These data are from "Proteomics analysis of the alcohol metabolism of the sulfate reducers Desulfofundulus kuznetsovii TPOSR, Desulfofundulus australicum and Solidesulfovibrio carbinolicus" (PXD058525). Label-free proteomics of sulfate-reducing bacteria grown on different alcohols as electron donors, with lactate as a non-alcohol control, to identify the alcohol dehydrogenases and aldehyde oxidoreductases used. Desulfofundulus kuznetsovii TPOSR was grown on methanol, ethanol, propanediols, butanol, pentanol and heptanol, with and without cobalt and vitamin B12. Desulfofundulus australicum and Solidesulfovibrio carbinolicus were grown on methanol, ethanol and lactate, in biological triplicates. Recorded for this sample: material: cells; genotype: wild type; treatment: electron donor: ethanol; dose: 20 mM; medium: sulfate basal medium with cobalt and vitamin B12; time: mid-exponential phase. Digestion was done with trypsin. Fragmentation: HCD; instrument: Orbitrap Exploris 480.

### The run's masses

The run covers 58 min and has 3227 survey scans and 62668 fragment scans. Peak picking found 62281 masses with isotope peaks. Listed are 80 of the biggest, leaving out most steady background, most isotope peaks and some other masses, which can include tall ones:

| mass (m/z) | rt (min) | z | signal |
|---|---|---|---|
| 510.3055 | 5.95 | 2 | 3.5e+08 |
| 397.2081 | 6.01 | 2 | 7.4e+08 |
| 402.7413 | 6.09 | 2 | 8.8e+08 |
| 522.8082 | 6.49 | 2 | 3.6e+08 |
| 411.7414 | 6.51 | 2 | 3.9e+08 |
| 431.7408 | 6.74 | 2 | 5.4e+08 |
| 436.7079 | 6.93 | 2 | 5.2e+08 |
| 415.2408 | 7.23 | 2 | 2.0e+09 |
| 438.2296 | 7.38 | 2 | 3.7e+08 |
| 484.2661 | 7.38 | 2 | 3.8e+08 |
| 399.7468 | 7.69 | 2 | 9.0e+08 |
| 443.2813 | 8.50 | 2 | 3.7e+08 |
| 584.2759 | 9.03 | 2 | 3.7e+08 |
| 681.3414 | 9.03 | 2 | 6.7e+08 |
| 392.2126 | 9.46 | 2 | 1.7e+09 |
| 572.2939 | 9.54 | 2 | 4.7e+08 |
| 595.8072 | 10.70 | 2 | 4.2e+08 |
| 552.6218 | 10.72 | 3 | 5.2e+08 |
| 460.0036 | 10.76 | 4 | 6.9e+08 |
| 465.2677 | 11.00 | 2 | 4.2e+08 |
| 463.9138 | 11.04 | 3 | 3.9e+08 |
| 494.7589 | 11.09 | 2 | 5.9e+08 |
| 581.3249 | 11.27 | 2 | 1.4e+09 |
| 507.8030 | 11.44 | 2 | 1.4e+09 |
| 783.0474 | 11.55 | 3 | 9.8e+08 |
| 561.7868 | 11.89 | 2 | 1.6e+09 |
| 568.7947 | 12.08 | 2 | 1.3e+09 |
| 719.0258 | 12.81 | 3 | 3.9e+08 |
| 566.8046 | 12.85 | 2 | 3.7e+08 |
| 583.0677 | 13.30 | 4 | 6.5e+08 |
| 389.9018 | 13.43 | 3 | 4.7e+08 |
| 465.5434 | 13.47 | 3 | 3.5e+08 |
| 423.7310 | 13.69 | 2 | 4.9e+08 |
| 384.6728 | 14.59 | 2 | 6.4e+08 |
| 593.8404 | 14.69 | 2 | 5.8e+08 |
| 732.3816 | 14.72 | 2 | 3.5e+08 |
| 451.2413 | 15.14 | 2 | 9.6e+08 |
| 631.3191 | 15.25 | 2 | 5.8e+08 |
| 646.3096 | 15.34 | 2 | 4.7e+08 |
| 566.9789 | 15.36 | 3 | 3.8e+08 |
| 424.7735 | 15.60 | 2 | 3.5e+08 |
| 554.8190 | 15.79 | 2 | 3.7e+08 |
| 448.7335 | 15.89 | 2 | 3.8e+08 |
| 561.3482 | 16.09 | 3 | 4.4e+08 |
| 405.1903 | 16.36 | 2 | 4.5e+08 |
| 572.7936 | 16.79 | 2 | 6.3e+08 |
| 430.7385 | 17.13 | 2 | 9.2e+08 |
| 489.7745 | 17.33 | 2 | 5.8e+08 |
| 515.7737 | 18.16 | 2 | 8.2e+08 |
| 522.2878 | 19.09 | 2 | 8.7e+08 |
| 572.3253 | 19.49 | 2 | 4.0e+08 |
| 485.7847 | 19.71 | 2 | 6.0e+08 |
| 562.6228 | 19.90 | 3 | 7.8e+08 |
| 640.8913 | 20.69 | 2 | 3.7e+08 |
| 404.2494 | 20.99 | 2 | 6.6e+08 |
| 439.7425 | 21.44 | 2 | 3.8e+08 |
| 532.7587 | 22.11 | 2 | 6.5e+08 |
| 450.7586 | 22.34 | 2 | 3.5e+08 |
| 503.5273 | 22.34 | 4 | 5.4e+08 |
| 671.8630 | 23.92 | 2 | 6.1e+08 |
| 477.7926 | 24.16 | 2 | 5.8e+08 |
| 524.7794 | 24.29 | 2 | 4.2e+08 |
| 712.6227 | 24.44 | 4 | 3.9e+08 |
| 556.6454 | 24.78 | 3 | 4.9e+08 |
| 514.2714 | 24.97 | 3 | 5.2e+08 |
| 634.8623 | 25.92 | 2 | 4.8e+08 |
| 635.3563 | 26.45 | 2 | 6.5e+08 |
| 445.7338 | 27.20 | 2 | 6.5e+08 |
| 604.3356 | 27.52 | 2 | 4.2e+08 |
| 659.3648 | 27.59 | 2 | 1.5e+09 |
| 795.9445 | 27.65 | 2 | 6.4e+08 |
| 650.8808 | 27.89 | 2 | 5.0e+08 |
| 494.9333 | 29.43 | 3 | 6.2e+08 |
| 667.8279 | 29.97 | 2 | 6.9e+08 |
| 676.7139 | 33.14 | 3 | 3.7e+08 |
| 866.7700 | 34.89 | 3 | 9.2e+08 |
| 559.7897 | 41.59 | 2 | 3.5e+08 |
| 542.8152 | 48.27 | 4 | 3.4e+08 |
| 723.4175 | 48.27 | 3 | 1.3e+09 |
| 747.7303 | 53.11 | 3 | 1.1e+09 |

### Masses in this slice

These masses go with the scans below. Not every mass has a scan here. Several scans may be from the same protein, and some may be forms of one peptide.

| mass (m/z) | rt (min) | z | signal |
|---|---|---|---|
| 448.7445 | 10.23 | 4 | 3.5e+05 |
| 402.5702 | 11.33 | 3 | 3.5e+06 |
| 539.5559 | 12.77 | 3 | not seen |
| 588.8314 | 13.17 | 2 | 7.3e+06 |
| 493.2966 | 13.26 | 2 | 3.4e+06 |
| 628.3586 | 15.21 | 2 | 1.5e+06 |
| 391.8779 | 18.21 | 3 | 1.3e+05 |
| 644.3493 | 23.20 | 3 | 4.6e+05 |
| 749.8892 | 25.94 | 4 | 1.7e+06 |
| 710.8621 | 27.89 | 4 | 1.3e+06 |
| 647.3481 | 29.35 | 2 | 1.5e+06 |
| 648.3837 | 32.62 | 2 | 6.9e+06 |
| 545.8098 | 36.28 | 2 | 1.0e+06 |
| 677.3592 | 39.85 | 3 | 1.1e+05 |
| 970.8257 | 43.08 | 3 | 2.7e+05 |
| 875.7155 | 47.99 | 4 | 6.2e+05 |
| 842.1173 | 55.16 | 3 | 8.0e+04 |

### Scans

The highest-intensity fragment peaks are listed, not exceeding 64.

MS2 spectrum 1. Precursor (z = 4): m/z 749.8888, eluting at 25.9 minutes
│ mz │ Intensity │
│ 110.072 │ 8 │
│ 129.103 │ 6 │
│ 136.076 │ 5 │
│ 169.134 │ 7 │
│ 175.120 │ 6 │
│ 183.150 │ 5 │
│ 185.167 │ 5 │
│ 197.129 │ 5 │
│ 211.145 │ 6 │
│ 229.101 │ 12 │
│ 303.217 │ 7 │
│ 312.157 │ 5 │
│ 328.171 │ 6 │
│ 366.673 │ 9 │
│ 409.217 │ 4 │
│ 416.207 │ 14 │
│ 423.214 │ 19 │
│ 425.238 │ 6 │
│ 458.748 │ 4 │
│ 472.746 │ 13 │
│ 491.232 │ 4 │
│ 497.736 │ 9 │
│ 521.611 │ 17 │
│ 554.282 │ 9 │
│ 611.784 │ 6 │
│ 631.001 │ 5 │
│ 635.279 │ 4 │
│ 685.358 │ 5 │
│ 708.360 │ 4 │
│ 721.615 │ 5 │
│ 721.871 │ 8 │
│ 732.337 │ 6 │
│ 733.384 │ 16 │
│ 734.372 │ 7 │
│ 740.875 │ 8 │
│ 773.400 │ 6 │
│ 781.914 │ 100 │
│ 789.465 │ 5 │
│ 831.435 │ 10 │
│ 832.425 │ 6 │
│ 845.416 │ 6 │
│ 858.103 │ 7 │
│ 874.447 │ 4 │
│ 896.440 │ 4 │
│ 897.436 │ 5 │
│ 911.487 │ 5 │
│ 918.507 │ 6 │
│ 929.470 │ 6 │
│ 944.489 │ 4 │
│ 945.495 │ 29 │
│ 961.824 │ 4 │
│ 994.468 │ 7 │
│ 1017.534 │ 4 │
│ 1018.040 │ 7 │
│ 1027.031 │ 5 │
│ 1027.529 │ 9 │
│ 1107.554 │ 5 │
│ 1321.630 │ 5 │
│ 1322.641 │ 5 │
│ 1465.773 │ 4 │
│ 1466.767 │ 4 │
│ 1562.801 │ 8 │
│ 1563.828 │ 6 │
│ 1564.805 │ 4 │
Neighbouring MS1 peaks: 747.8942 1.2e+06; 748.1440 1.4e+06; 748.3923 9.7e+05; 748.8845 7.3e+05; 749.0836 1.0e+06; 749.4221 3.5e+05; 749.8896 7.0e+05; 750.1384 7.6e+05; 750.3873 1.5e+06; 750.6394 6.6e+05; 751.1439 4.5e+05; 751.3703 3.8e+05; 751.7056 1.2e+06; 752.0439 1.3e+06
Rank 1: IPVDPDAHVYPMVPPGAANHEMILEKR
Estimated confidence: secure
Ions assigned: 110.072 immonium H, 136.076 immonium Y, 169.134 internal PV-CO, 175.120 y1, 183.150 a2, 197.129 internal PV, 211.145 b2, 229.101 internal PM, 303.217 y2, 312.157 internal PVD, 328.171 internal PMV, 423.214 b8^2, 425.238 b4, 472.746 b9^2, 491.232 internal VYPM, 521.611 y14^3, 554.282 b10^2, 708.360 b7, 721.615 y26^4, 721.871 y26^4 isotope, 733.384 y13^2, 773.400 y14-NH3^2, 781.914 y14^2, 789.465 y6, 831.435 y15^2, 845.416 b8, 858.103 y23^3, 896.440 y24^3, 918.507 y7, 929.470 y25^3, 944.489 b9, 945.495 y17^2, 961.824 y26^3, 1018.040 y18-H2O^2, 1027.031 y18^2, 1027.529 y18^2 isotope, 1107.554 b10, 1465.773 y13, 1466.767 y13 isotope, 1562.801 y14

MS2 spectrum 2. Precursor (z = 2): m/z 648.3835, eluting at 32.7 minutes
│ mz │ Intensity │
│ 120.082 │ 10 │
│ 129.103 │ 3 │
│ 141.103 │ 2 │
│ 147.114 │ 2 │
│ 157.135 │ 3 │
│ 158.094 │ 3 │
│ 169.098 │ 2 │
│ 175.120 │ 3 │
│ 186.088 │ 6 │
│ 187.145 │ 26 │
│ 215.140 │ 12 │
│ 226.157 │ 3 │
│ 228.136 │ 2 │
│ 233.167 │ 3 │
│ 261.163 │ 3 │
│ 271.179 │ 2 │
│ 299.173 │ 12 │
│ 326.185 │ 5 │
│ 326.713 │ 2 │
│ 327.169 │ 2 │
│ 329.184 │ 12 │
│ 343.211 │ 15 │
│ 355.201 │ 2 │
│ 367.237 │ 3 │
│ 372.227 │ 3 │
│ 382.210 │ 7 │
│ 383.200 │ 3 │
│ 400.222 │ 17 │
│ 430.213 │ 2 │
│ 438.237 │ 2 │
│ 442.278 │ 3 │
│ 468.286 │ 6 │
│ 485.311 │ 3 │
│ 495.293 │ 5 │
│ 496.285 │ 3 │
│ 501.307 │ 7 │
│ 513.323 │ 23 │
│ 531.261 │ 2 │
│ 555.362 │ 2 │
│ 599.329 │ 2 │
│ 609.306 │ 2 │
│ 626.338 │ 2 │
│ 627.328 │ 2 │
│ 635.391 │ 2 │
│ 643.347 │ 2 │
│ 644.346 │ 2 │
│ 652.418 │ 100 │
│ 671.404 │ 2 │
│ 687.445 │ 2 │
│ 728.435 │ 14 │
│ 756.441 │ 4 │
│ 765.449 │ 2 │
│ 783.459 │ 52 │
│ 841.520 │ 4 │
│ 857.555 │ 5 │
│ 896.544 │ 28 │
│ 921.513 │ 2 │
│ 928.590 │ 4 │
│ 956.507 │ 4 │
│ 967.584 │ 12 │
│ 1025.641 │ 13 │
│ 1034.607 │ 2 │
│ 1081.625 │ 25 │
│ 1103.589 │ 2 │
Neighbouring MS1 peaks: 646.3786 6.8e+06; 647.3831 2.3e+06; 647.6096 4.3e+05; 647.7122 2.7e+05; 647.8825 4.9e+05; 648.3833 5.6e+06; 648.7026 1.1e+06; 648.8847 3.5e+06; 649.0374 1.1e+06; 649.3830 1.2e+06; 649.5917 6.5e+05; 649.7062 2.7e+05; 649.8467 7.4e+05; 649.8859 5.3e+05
Rank 1: TLNALMPLVPAR
Estimated confidence: secure
Ions assigned: 141.103 internal PA-CO, 158.094 y1-NH3, 169.098 internal PA, 175.120 y1, 186.088 internal NA, 187.145 a2, 215.140 b2, 228.136 internal LN, 299.173 internal LNA, 326.185 y3-NH3, 326.713 y6^2, 329.184 b3, 343.211 y3, 372.227 a4, 382.210 b4-H2O, 400.222 b4, 430.213 internal NALM, 442.278 y4, 495.293 b5-H2O, 555.362 y5, 626.338 b6-H2O, 635.391 y6-NH3, 644.346 b6, 652.418 y6, 783.459 y7, 896.544 y8, 967.584 y9, 1081.625 y10
Likely interfering peptide: ALTNKDIAEFLGGLPKEK [z=3] - 147.114 y1, 501.307 y4, 643.347 b6, 728.435 y7, 841.520 y8, 956.507 b9

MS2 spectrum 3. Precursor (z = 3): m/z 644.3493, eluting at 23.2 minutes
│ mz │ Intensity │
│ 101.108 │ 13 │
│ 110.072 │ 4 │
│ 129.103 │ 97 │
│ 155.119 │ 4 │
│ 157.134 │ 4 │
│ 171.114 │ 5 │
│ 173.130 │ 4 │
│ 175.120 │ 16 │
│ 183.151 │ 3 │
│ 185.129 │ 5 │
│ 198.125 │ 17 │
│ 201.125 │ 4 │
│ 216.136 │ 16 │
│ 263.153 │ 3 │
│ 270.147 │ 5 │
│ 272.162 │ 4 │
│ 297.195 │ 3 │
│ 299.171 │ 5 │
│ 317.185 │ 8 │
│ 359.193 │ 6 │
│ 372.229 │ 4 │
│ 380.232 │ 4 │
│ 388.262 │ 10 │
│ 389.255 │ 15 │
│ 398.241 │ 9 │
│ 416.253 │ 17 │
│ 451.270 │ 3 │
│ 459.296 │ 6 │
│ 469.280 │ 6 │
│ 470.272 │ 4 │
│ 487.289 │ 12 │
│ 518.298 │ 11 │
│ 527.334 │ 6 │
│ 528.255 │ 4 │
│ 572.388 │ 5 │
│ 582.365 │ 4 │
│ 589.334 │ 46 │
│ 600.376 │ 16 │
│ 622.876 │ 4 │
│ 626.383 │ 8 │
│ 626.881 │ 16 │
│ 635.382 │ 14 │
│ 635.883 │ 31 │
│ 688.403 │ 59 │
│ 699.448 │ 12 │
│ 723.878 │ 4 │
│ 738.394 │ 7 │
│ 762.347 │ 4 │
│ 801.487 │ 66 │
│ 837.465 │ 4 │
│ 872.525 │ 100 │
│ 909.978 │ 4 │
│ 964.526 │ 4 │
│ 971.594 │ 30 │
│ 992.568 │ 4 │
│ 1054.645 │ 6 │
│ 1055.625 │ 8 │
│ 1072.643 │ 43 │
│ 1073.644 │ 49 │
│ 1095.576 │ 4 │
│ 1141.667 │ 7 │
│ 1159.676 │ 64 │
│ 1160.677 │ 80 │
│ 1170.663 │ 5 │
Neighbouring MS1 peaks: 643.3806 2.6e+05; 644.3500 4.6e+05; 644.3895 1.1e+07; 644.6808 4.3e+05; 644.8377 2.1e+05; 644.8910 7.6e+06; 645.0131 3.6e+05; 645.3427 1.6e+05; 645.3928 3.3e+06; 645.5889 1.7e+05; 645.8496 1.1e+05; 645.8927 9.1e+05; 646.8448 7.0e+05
Rank 1: LAGMIGMHGAPAANHLLTR
Estimated confidence: uncertain
Ions assigned: 110.072 immonium H, 157.134 a2, 175.120 y1, 185.129 b2, 372.229 y3-NH3, 389.255 y3, 992.568 y9
Likely interfering peptide: KSTVALVAETLR [z=2] - 216.136 b2, 317.185 b3, 416.253 b4, 487.289 b5, 589.334 y5, 600.376 b6, 688.403 y6, 801.487 y7, 872.525 y8, 971.594 y9, 1072.643 y10, 1159.676 y11

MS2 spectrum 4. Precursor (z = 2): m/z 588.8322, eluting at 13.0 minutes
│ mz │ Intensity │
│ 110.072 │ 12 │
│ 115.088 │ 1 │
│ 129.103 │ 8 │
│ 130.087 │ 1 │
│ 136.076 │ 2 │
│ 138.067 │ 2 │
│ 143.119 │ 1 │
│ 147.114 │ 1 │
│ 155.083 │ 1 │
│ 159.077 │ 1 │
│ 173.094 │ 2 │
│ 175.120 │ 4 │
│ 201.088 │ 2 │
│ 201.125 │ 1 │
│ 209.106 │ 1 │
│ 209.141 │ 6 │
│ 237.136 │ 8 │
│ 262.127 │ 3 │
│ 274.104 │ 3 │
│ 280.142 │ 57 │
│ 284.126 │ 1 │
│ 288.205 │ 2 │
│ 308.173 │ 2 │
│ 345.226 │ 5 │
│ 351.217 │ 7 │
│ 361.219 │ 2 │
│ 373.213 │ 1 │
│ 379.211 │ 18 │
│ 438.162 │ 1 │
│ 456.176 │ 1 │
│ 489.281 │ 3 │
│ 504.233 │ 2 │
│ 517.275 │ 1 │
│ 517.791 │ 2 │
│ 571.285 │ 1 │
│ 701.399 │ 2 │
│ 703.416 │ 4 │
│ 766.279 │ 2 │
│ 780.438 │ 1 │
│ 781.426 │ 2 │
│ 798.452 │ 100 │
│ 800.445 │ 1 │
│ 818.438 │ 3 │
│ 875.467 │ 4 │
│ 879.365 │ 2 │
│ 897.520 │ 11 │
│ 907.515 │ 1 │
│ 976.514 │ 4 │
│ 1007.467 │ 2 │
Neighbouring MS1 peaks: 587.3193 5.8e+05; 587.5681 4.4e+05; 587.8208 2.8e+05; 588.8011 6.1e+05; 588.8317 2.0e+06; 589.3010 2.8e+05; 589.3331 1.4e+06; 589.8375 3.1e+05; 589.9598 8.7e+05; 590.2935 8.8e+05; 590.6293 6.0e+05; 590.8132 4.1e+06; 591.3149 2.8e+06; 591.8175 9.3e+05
Rank 1: AAHVPLAGDAVR
Estimated confidence: secure
Ions assigned: 110.072 immonium H, 115.088 a2, 175.120 y1, 209.106 internal AH, 209.141 internal HV-CO, 237.136 internal HV, 280.142 b3, 308.173 internal AHV, 345.226 y3, 351.217 a4, 379.211 b4, 517.275 y5, 517.791 y10^2, 571.285 y6-NH3, 701.399 y7, 780.438 y8-H2O, 781.426 y8-NH3, 798.452 y8, 897.520 y9
Likely interfering peptide: EATGDLTQVSR [z=2] - 201.088 b2, 361.219 y3, 489.281 y4, 703.416 y6, 818.438 y7, 875.467 y8, 976.514 y9

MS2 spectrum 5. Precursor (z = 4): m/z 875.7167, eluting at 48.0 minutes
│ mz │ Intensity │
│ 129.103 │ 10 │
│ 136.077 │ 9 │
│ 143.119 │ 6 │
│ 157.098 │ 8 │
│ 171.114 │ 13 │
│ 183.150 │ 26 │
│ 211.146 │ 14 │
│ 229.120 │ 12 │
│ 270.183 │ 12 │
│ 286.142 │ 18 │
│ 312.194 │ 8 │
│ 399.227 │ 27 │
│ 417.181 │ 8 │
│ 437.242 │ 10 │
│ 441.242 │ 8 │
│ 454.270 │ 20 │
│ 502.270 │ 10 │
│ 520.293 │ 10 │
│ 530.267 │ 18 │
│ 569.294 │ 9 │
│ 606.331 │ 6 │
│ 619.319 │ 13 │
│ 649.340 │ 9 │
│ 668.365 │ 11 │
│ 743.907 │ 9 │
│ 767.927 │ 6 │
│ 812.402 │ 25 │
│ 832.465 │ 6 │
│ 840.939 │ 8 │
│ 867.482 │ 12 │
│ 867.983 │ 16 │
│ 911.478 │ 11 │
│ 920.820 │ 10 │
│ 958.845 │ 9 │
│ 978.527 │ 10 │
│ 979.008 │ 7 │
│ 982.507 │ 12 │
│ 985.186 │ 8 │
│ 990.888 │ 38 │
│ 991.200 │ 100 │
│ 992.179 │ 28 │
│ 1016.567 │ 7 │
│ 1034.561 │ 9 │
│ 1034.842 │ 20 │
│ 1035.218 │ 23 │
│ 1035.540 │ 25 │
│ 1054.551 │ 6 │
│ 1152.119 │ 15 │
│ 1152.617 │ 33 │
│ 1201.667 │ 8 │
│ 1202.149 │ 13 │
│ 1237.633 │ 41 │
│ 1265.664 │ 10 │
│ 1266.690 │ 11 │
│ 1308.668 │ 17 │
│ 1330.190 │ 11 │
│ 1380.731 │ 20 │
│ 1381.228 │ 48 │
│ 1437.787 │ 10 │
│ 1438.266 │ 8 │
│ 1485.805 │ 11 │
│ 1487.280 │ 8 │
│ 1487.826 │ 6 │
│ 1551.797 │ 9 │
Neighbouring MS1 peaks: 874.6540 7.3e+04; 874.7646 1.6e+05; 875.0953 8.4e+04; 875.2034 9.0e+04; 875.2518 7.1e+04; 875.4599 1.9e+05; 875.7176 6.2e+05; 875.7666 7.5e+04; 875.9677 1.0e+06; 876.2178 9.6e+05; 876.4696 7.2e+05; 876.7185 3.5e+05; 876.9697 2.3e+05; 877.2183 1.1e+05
Rank 1: LGVEMPITEQVYAILYKDKAPSAAVYELMTR
Estimated confidence: secure
Ions assigned: 136.077 immonium Y, 143.119 a2, 171.114 b2, 270.183 b3, 286.142 internal GVE, 312.194 internal PIT, 399.227 b4, 417.181 internal GVEM, 502.270 a5, 520.293 y4, 530.267 b5, 569.294 internal PITEQ, 619.319 y11^2, 649.340 y5, 668.365 internal PITEQV, 812.402 y6, 911.478 y7, 920.820 y24^3, 978.527 y17^2, 982.507 y8, 1034.561 y27^3, 1035.540 y9-H2O, 1152.119 y20^2, 1152.617 y20^2 isotope, 1201.667 y21^2, 1237.633 y11, 1265.664 y22^2, 1308.668 y12, 1330.190 y23^2, 1380.731 y24^2, 1381.228 y24^2 isotope, 1485.805 y26^2, 1551.797 y14

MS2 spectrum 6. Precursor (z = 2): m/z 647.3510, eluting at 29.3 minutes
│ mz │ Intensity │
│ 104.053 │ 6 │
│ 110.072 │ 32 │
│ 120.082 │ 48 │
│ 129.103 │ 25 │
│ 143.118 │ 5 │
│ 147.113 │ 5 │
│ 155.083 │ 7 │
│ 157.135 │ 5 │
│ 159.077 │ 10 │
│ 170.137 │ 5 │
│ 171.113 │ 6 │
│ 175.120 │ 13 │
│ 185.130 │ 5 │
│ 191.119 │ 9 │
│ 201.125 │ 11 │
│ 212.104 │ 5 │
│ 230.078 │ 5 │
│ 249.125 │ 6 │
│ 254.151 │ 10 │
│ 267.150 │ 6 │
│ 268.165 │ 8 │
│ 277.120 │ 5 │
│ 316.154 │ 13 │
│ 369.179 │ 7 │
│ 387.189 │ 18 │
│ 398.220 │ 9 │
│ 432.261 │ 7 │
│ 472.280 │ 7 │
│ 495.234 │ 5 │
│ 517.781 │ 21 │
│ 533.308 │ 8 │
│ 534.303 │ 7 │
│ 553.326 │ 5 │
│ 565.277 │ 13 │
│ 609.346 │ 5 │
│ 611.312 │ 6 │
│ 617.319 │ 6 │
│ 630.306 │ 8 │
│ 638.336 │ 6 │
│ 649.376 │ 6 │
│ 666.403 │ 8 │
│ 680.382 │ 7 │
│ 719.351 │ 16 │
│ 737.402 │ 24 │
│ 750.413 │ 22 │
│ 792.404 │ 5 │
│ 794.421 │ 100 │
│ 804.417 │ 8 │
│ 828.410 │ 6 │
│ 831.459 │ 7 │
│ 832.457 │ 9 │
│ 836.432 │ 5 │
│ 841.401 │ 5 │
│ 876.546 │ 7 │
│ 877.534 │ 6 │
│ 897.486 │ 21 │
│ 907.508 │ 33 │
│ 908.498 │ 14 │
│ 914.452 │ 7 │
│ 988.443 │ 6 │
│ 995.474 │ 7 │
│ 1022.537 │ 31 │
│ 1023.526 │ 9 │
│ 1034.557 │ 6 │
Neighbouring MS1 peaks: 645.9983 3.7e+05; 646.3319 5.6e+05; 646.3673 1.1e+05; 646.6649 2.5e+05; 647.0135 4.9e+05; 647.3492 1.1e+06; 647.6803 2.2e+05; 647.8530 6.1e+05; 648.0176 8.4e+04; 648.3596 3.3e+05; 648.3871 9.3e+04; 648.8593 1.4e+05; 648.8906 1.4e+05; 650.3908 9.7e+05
Rank 1: ASLDLGGFTGTVR
Estimated confidence: secure
Ions assigned: 120.082 immonium F, 143.118 internal LG-CO, 159.077 b2, 171.113 internal LG, 175.120 y1, 201.125 internal SL, 249.125 internal FT, 254.151 b3-H2O, 316.154 internal SLD, 369.179 b4-H2O, 387.189 b4, 432.261 y4, 533.308 y5, 638.336 prec-H2O^2, 680.382 y6, 737.402 y7, 794.421 y8, 907.508 y9, 1022.537 y10

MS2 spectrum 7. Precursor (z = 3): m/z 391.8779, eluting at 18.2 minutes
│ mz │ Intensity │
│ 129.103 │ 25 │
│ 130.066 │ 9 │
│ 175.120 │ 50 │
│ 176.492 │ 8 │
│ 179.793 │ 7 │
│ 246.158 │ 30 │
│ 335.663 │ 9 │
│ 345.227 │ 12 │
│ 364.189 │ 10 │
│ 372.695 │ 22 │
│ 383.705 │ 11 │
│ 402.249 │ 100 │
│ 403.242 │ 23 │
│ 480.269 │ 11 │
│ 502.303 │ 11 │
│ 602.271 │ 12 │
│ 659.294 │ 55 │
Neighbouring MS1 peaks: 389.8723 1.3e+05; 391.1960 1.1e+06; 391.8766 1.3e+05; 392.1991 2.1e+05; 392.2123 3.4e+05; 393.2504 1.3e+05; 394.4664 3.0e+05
Rank 1: SGRWDGLGVAR
Estimated confidence: secure
Ions assigned: 175.120 y1, 246.158 y2, 345.227 y3, 402.249 y4, 602.271 b5, 659.294 b6

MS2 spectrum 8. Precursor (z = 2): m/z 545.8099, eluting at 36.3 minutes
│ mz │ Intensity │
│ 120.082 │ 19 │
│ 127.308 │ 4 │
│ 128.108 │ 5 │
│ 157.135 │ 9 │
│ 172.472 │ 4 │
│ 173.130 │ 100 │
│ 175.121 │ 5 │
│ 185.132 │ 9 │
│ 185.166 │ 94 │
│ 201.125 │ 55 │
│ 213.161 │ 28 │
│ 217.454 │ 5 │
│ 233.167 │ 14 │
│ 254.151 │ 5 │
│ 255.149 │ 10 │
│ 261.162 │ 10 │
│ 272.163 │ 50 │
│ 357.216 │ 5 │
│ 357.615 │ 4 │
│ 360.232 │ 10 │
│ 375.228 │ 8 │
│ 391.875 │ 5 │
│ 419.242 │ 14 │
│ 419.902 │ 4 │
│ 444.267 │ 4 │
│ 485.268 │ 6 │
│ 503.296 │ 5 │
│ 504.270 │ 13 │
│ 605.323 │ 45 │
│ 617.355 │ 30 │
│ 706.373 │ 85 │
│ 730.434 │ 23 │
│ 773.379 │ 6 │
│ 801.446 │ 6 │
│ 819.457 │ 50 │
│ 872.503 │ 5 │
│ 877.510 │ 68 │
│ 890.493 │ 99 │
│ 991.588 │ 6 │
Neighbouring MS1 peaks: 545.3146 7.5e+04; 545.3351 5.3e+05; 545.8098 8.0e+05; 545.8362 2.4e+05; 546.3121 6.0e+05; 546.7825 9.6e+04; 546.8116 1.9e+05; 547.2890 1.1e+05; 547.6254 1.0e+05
Rank 1: SLALTWFPR
Estimated confidence: secure
Ions assigned: 120.082 immonium F, 173.130 a2, 175.121 y1, 201.125 b2, 254.151 b3-H2O, 255.149 y2-NH3, 272.163 b3, 419.242 y3, 605.323 y4, 706.373 y5, 801.446 y6-H2O, 819.457 y6, 890.493 y7
Likely interfering peptide: VIFLLEEVK [z=2] - 213.161 b2, 360.232 b3, 375.228 y3, 504.270 y4, 617.355 y5, 877.510 y7

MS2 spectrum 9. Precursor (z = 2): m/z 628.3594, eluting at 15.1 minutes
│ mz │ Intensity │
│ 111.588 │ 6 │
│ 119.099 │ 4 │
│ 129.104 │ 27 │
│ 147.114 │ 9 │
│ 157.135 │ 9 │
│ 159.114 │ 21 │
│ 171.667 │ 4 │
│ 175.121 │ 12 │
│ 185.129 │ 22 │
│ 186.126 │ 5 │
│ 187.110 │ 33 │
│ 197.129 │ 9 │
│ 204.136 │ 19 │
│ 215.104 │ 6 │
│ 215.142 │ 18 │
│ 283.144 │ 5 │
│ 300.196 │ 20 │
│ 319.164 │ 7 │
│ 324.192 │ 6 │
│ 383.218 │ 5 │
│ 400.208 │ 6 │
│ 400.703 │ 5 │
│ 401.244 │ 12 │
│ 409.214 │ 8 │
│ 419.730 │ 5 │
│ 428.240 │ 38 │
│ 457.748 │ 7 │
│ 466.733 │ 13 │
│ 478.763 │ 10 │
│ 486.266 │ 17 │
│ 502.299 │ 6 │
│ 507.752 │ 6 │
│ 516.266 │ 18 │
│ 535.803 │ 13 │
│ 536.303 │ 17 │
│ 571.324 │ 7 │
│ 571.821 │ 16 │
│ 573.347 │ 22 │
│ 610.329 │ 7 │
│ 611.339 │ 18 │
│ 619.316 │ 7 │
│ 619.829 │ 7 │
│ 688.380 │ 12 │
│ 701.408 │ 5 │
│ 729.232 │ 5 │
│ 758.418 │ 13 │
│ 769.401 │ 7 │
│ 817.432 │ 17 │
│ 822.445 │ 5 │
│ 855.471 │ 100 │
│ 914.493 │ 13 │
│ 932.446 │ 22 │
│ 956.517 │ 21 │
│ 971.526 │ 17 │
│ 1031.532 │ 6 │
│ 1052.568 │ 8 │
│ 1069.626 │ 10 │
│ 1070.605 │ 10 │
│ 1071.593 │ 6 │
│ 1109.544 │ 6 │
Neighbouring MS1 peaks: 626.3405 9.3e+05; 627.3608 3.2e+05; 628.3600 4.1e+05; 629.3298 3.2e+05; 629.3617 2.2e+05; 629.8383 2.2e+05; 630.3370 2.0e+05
Rank 1: SVLTPGQAAGGAVK
Estimated confidence: secure
Ions assigned: 129.104 y1-H2O, 147.114 y1, 159.114 a2, 187.110 b2, 197.129 internal LT-H2O, 215.142 internal LT, 283.144 internal PGQ, 300.196 b3, 401.244 b4, 419.730 y10-NH3^2, 428.240 y10^2, 478.763 y11^2, 502.299 y6, 573.347 y7, 619.829 prec-NH3^2, 701.408 y8, 758.418 y9, 855.471 y10, 956.517 y11, 1052.568 y12-NH3, 1069.626 y12

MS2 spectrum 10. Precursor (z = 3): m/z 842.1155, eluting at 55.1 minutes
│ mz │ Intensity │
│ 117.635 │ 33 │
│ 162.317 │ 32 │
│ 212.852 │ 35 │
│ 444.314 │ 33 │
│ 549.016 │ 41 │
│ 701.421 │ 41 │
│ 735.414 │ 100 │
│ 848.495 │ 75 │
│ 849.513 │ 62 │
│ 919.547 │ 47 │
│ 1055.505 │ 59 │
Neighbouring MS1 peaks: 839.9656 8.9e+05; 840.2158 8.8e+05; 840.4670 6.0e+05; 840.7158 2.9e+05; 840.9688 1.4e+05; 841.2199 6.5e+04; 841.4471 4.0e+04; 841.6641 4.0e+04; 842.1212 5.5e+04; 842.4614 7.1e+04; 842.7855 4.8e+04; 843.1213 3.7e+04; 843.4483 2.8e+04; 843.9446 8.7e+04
Rank 1: AGSGWTEVPGLPGPADLAFAASLLAR
Estimated confidence: uncertain
Ions assigned: 701.421 y7, 735.414 y15^2, 848.495 y8, 919.547 y9, 1055.505 b11

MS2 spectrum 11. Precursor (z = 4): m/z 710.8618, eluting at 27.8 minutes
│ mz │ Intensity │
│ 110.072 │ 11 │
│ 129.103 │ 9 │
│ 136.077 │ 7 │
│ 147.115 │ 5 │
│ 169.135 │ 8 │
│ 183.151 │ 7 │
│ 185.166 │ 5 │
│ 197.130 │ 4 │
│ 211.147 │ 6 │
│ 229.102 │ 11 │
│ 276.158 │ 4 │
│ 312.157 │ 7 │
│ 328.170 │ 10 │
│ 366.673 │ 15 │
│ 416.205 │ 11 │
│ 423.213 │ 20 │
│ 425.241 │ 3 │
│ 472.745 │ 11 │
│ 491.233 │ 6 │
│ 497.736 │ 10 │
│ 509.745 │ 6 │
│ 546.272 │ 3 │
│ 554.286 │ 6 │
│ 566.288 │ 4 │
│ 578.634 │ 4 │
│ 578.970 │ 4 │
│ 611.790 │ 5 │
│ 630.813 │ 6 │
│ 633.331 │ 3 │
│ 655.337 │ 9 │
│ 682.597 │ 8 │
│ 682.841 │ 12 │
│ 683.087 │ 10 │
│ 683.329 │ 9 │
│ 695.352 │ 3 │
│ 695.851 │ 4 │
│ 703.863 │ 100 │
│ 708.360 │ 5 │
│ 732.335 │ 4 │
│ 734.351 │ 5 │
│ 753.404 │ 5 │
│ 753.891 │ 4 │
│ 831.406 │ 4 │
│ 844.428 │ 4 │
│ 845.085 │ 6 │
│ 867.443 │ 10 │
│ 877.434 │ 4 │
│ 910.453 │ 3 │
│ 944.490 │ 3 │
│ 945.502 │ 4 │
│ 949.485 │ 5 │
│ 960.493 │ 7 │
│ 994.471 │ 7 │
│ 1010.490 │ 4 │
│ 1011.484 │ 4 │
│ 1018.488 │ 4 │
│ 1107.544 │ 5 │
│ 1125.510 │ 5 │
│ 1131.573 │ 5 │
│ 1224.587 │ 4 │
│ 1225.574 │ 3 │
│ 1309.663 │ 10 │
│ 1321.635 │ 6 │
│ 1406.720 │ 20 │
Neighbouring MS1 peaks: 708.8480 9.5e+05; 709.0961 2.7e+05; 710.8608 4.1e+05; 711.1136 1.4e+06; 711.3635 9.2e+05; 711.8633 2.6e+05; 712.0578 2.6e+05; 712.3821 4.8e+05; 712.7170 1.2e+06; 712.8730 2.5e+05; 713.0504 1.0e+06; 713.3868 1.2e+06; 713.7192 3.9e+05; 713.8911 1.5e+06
Relative to scan 1, the neutral mass is about 156.11 Da lighter. Recurring here: scan 1's b2, b4, b7, b8^2, b9, b9^2, b10 and b10^2. Moved by the same mass, divided by the ion's charge: that scan's y13 to 1309.663 (y12 here), y13^2 to 655.337 (y12^2 here), y14 to 1406.720 (y13 here), y14^2 to 703.863 (y13^2 here), y17^2 to 867.443 (y16^2 here).
Rank 1: IPVDPDAHVYPMVPPGAANHEMILEK
Estimated confidence: probable
Ions assigned: 110.072 immonium H, 129.103 y1-H2O, 136.077 immonium Y, 147.115 y1, 169.135 internal PV-CO, 183.151 a2, 197.130 internal PV, 211.147 b2, 229.102 internal PM, 276.158 y2, 312.157 internal PVD, 328.170 internal PMV, 423.213 b8^2, 425.241 b4, 472.745 b9^2, 491.233 internal VYPM, 546.272 y15^3, 554.286 b10^2, 578.634 y16^3, 578.970 y16^3 isotope, 655.337 y12^2, 695.352 y13-NH3^2, 695.851 y13-NH3^2 isotope, 703.863 y13^2, 708.360 b7, 753.404 y14^2, 867.443 y16^2, 877.434 y24^3, 944.490 b9, 1107.544 b10, 1309.663 y12, 1406.720 y13

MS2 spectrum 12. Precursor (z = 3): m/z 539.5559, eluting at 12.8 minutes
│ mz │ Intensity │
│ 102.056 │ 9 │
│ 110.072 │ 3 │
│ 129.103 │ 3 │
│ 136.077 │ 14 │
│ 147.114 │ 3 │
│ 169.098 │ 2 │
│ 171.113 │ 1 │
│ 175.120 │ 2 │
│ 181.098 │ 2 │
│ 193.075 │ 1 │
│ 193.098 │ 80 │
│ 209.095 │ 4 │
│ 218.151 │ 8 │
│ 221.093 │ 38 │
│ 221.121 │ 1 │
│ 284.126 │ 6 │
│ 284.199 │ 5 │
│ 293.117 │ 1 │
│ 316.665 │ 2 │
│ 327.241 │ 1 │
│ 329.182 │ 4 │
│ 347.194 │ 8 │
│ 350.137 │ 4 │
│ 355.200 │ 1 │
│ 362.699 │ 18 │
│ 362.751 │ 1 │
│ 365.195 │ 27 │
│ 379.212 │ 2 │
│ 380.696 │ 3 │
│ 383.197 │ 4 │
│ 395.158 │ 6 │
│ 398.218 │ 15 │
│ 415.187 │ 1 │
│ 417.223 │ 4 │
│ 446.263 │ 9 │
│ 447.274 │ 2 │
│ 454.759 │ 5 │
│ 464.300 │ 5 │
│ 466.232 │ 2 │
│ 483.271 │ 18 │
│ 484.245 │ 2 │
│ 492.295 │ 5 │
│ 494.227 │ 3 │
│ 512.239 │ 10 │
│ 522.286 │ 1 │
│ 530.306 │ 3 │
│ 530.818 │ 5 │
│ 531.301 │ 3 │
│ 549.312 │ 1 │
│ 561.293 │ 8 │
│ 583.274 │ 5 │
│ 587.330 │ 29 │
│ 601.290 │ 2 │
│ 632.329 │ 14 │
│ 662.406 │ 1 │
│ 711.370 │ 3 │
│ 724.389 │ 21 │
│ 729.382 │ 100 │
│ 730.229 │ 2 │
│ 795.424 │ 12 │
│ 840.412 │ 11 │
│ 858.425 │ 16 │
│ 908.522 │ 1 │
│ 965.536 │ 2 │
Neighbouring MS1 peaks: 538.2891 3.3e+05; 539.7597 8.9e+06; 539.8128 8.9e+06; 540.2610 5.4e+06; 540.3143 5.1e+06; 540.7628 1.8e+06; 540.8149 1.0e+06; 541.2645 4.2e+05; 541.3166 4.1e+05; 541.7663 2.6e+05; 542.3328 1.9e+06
Rank 1: no peptide assigned
Part of the spectrum fits: IGIAHGLGNAR [z=2] - 171.113 b2, 175.120 y1, 284.199 b3, 417.223 y4, 492.295 b5, 530.306 y5, 549.312 b6, 587.330 y6, 724.389 y7, 795.424 y8

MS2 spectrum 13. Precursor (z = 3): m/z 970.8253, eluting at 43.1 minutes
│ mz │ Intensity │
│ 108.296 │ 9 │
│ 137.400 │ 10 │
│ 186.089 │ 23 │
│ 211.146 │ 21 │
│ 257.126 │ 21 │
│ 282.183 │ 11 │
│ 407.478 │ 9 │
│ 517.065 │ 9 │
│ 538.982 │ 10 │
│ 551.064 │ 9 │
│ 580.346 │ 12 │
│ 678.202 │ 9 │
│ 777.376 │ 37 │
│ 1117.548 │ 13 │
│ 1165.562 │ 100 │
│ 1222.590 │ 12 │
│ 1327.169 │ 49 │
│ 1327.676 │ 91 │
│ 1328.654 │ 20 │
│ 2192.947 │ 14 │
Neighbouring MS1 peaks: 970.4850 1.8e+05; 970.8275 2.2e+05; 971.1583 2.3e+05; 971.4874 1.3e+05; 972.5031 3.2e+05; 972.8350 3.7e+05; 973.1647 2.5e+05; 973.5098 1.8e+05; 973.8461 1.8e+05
Rank 1: NAAPILPPAAFSAYFRPDAAFGEMAASR selected as M+1
Estimated confidence: uncertain
Ions assigned: 186.089 b2, 211.146 internal PI, 257.126 b3, 282.183 internal API, 580.346 b6, 1165.562 y22^2, 1327.169 y25^2, 1327.676 y25^2 isotope

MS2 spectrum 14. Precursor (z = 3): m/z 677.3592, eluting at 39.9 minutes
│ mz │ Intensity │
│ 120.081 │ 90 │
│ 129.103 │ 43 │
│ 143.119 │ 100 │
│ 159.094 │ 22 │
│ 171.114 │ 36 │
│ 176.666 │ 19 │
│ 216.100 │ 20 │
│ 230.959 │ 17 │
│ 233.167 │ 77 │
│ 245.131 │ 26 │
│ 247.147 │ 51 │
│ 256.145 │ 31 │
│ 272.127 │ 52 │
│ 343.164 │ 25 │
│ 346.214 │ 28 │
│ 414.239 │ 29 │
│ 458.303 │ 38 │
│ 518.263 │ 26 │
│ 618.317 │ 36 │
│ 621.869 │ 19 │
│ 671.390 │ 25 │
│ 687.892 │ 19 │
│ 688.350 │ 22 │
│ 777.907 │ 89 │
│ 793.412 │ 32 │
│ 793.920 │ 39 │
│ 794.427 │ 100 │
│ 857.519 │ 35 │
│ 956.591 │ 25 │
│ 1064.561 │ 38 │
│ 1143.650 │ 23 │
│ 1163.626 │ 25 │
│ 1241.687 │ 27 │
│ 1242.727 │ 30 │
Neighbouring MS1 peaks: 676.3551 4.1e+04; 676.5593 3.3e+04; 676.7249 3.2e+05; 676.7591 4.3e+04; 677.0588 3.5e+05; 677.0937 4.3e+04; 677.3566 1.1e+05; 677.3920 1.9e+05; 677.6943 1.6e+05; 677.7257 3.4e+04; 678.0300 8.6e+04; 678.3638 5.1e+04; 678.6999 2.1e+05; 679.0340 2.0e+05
Rank 1: no peptide assigned

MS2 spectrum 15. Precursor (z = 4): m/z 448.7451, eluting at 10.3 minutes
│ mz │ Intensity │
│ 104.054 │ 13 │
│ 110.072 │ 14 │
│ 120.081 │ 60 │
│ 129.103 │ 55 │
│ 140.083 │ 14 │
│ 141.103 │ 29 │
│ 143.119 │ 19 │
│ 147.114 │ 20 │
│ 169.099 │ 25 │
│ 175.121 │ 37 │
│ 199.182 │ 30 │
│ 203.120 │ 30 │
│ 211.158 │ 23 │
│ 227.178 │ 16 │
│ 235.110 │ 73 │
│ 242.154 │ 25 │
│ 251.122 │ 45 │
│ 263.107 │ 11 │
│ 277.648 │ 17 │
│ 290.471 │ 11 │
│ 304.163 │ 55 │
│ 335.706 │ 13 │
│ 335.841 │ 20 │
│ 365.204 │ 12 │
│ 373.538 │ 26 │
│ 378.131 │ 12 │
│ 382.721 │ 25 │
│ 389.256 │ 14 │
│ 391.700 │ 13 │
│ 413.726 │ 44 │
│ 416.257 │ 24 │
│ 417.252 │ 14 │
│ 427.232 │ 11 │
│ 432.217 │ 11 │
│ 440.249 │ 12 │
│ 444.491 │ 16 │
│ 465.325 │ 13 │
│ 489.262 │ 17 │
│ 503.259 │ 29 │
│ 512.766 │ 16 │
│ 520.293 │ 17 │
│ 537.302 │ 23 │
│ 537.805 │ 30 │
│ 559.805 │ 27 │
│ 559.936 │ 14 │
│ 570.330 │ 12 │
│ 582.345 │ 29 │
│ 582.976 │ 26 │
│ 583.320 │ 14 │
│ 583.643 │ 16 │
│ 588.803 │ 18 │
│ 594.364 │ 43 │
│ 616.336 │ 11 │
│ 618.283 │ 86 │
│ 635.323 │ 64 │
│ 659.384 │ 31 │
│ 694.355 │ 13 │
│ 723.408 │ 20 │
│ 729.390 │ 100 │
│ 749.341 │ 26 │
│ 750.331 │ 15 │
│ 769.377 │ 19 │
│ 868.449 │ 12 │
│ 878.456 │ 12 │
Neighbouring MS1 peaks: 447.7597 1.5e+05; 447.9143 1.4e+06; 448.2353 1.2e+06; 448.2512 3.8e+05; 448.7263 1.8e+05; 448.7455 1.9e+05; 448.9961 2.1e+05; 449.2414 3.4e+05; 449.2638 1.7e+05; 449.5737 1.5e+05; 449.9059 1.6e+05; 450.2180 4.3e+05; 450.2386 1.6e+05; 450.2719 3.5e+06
Rank 1: unidentified

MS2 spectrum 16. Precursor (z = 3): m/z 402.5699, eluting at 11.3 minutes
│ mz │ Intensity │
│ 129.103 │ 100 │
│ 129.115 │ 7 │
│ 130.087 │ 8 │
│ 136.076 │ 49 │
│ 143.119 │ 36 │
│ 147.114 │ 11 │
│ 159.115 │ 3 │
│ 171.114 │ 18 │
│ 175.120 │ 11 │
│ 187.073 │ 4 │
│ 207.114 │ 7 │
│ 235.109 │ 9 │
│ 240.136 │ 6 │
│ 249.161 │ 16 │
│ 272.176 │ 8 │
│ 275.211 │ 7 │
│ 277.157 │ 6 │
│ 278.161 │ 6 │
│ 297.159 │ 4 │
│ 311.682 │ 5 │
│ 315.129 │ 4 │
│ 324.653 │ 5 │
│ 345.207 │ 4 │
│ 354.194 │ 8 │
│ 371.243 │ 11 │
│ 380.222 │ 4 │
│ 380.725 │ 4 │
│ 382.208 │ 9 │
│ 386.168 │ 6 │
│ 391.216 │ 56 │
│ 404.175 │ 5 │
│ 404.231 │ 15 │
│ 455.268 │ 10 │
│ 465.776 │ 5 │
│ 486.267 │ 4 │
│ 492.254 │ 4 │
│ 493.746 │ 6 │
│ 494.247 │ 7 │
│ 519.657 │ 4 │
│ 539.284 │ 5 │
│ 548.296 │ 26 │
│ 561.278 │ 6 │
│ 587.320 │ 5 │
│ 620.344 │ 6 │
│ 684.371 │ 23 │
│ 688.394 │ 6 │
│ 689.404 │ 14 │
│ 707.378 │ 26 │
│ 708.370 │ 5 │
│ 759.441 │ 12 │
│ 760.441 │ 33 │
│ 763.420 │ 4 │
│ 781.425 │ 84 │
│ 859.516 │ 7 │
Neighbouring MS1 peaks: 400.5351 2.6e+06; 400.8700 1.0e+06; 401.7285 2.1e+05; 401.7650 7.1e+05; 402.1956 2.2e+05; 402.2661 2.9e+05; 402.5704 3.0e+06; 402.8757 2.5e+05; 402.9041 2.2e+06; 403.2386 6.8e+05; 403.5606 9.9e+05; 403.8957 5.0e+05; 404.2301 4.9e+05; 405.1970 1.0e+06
Rank 1: unassigned

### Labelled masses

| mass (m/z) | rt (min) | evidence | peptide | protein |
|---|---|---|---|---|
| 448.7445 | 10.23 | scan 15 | unlabelled | - |
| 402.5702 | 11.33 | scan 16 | unlabelled | - |
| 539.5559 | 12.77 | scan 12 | unlabelled | - |
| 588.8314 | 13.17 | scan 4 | AAHVPLAGDAVR | ilvB |
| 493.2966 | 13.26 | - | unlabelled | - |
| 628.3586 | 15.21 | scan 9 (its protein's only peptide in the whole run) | SVLTPGQAAGGAVK | rRNA methyltransferase (A0A4V0YQJ0) (rests on one peptide) |
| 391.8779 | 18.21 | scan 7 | SGRWDGLGVAR | Glycosyltransferase RgtA/B/C/D-like domain-containing protein (A0A4P6HST0) |
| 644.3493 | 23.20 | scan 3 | LAGMIGMHGAPAANHLLTR (only a guess) | ilvB, if the peptide is right |
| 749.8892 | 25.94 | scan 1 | IPVDPDAHVYPMVPPGAANHEMILEKR | ilvB |
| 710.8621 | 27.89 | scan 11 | IPVDPDAHVYPMVPPGAANHEMILEK | ilvB |
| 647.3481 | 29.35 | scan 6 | ASLDLGGFTGTVR | Glycosyltransferase RgtA/B/C/D-like domain-containing protein (A0A4P6HST0) |
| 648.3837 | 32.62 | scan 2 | TLNALMPLVPAR | ilvB |
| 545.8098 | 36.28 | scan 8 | SLALTWFPR | Glycosyltransferase RgtA/B/C/D-like domain-containing protein (A0A4P6HST0) |
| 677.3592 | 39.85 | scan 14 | unlabelled | - |
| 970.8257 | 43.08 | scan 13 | NAAPILPPAAFSAYFRPDAAFGEMAASR selected as M+1 (uncertain) | Glycosyltransferase RgtA/B/C/D-like domain-containing protein (A0A4P6HST0), if the peptide is right |
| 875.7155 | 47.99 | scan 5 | LGVEMPITEQVYAILYKDKAPSAAVYELMTR | gpsA |
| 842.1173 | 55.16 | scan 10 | AGSGWTEVPGLPGPADLAFAASLLAR (uncertain) | ilvB, if the peptide is right |

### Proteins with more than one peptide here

- Scans 1, 2, 4 and 11: 4 peptides of Acetolactate synthase (ilvB, A0A4P6HZ04, Solidesulfovibrio carbinolicus). These scans cover residues 312-335 and 532-558 of its 564 residues. Scans 3 and 10 may belong here too.
- Scans 6, 7 and 8: 3 peptides of Glycosyltransferase RgtA/B/C/D-like domain-containing protein (C3Y92_18935, A0A4P6HST0, Solidesulfovibrio carbinolicus). These scans cover residues 799-807, 840-850 and 852-864 of its 924 residues. Scan 13 may belong here too.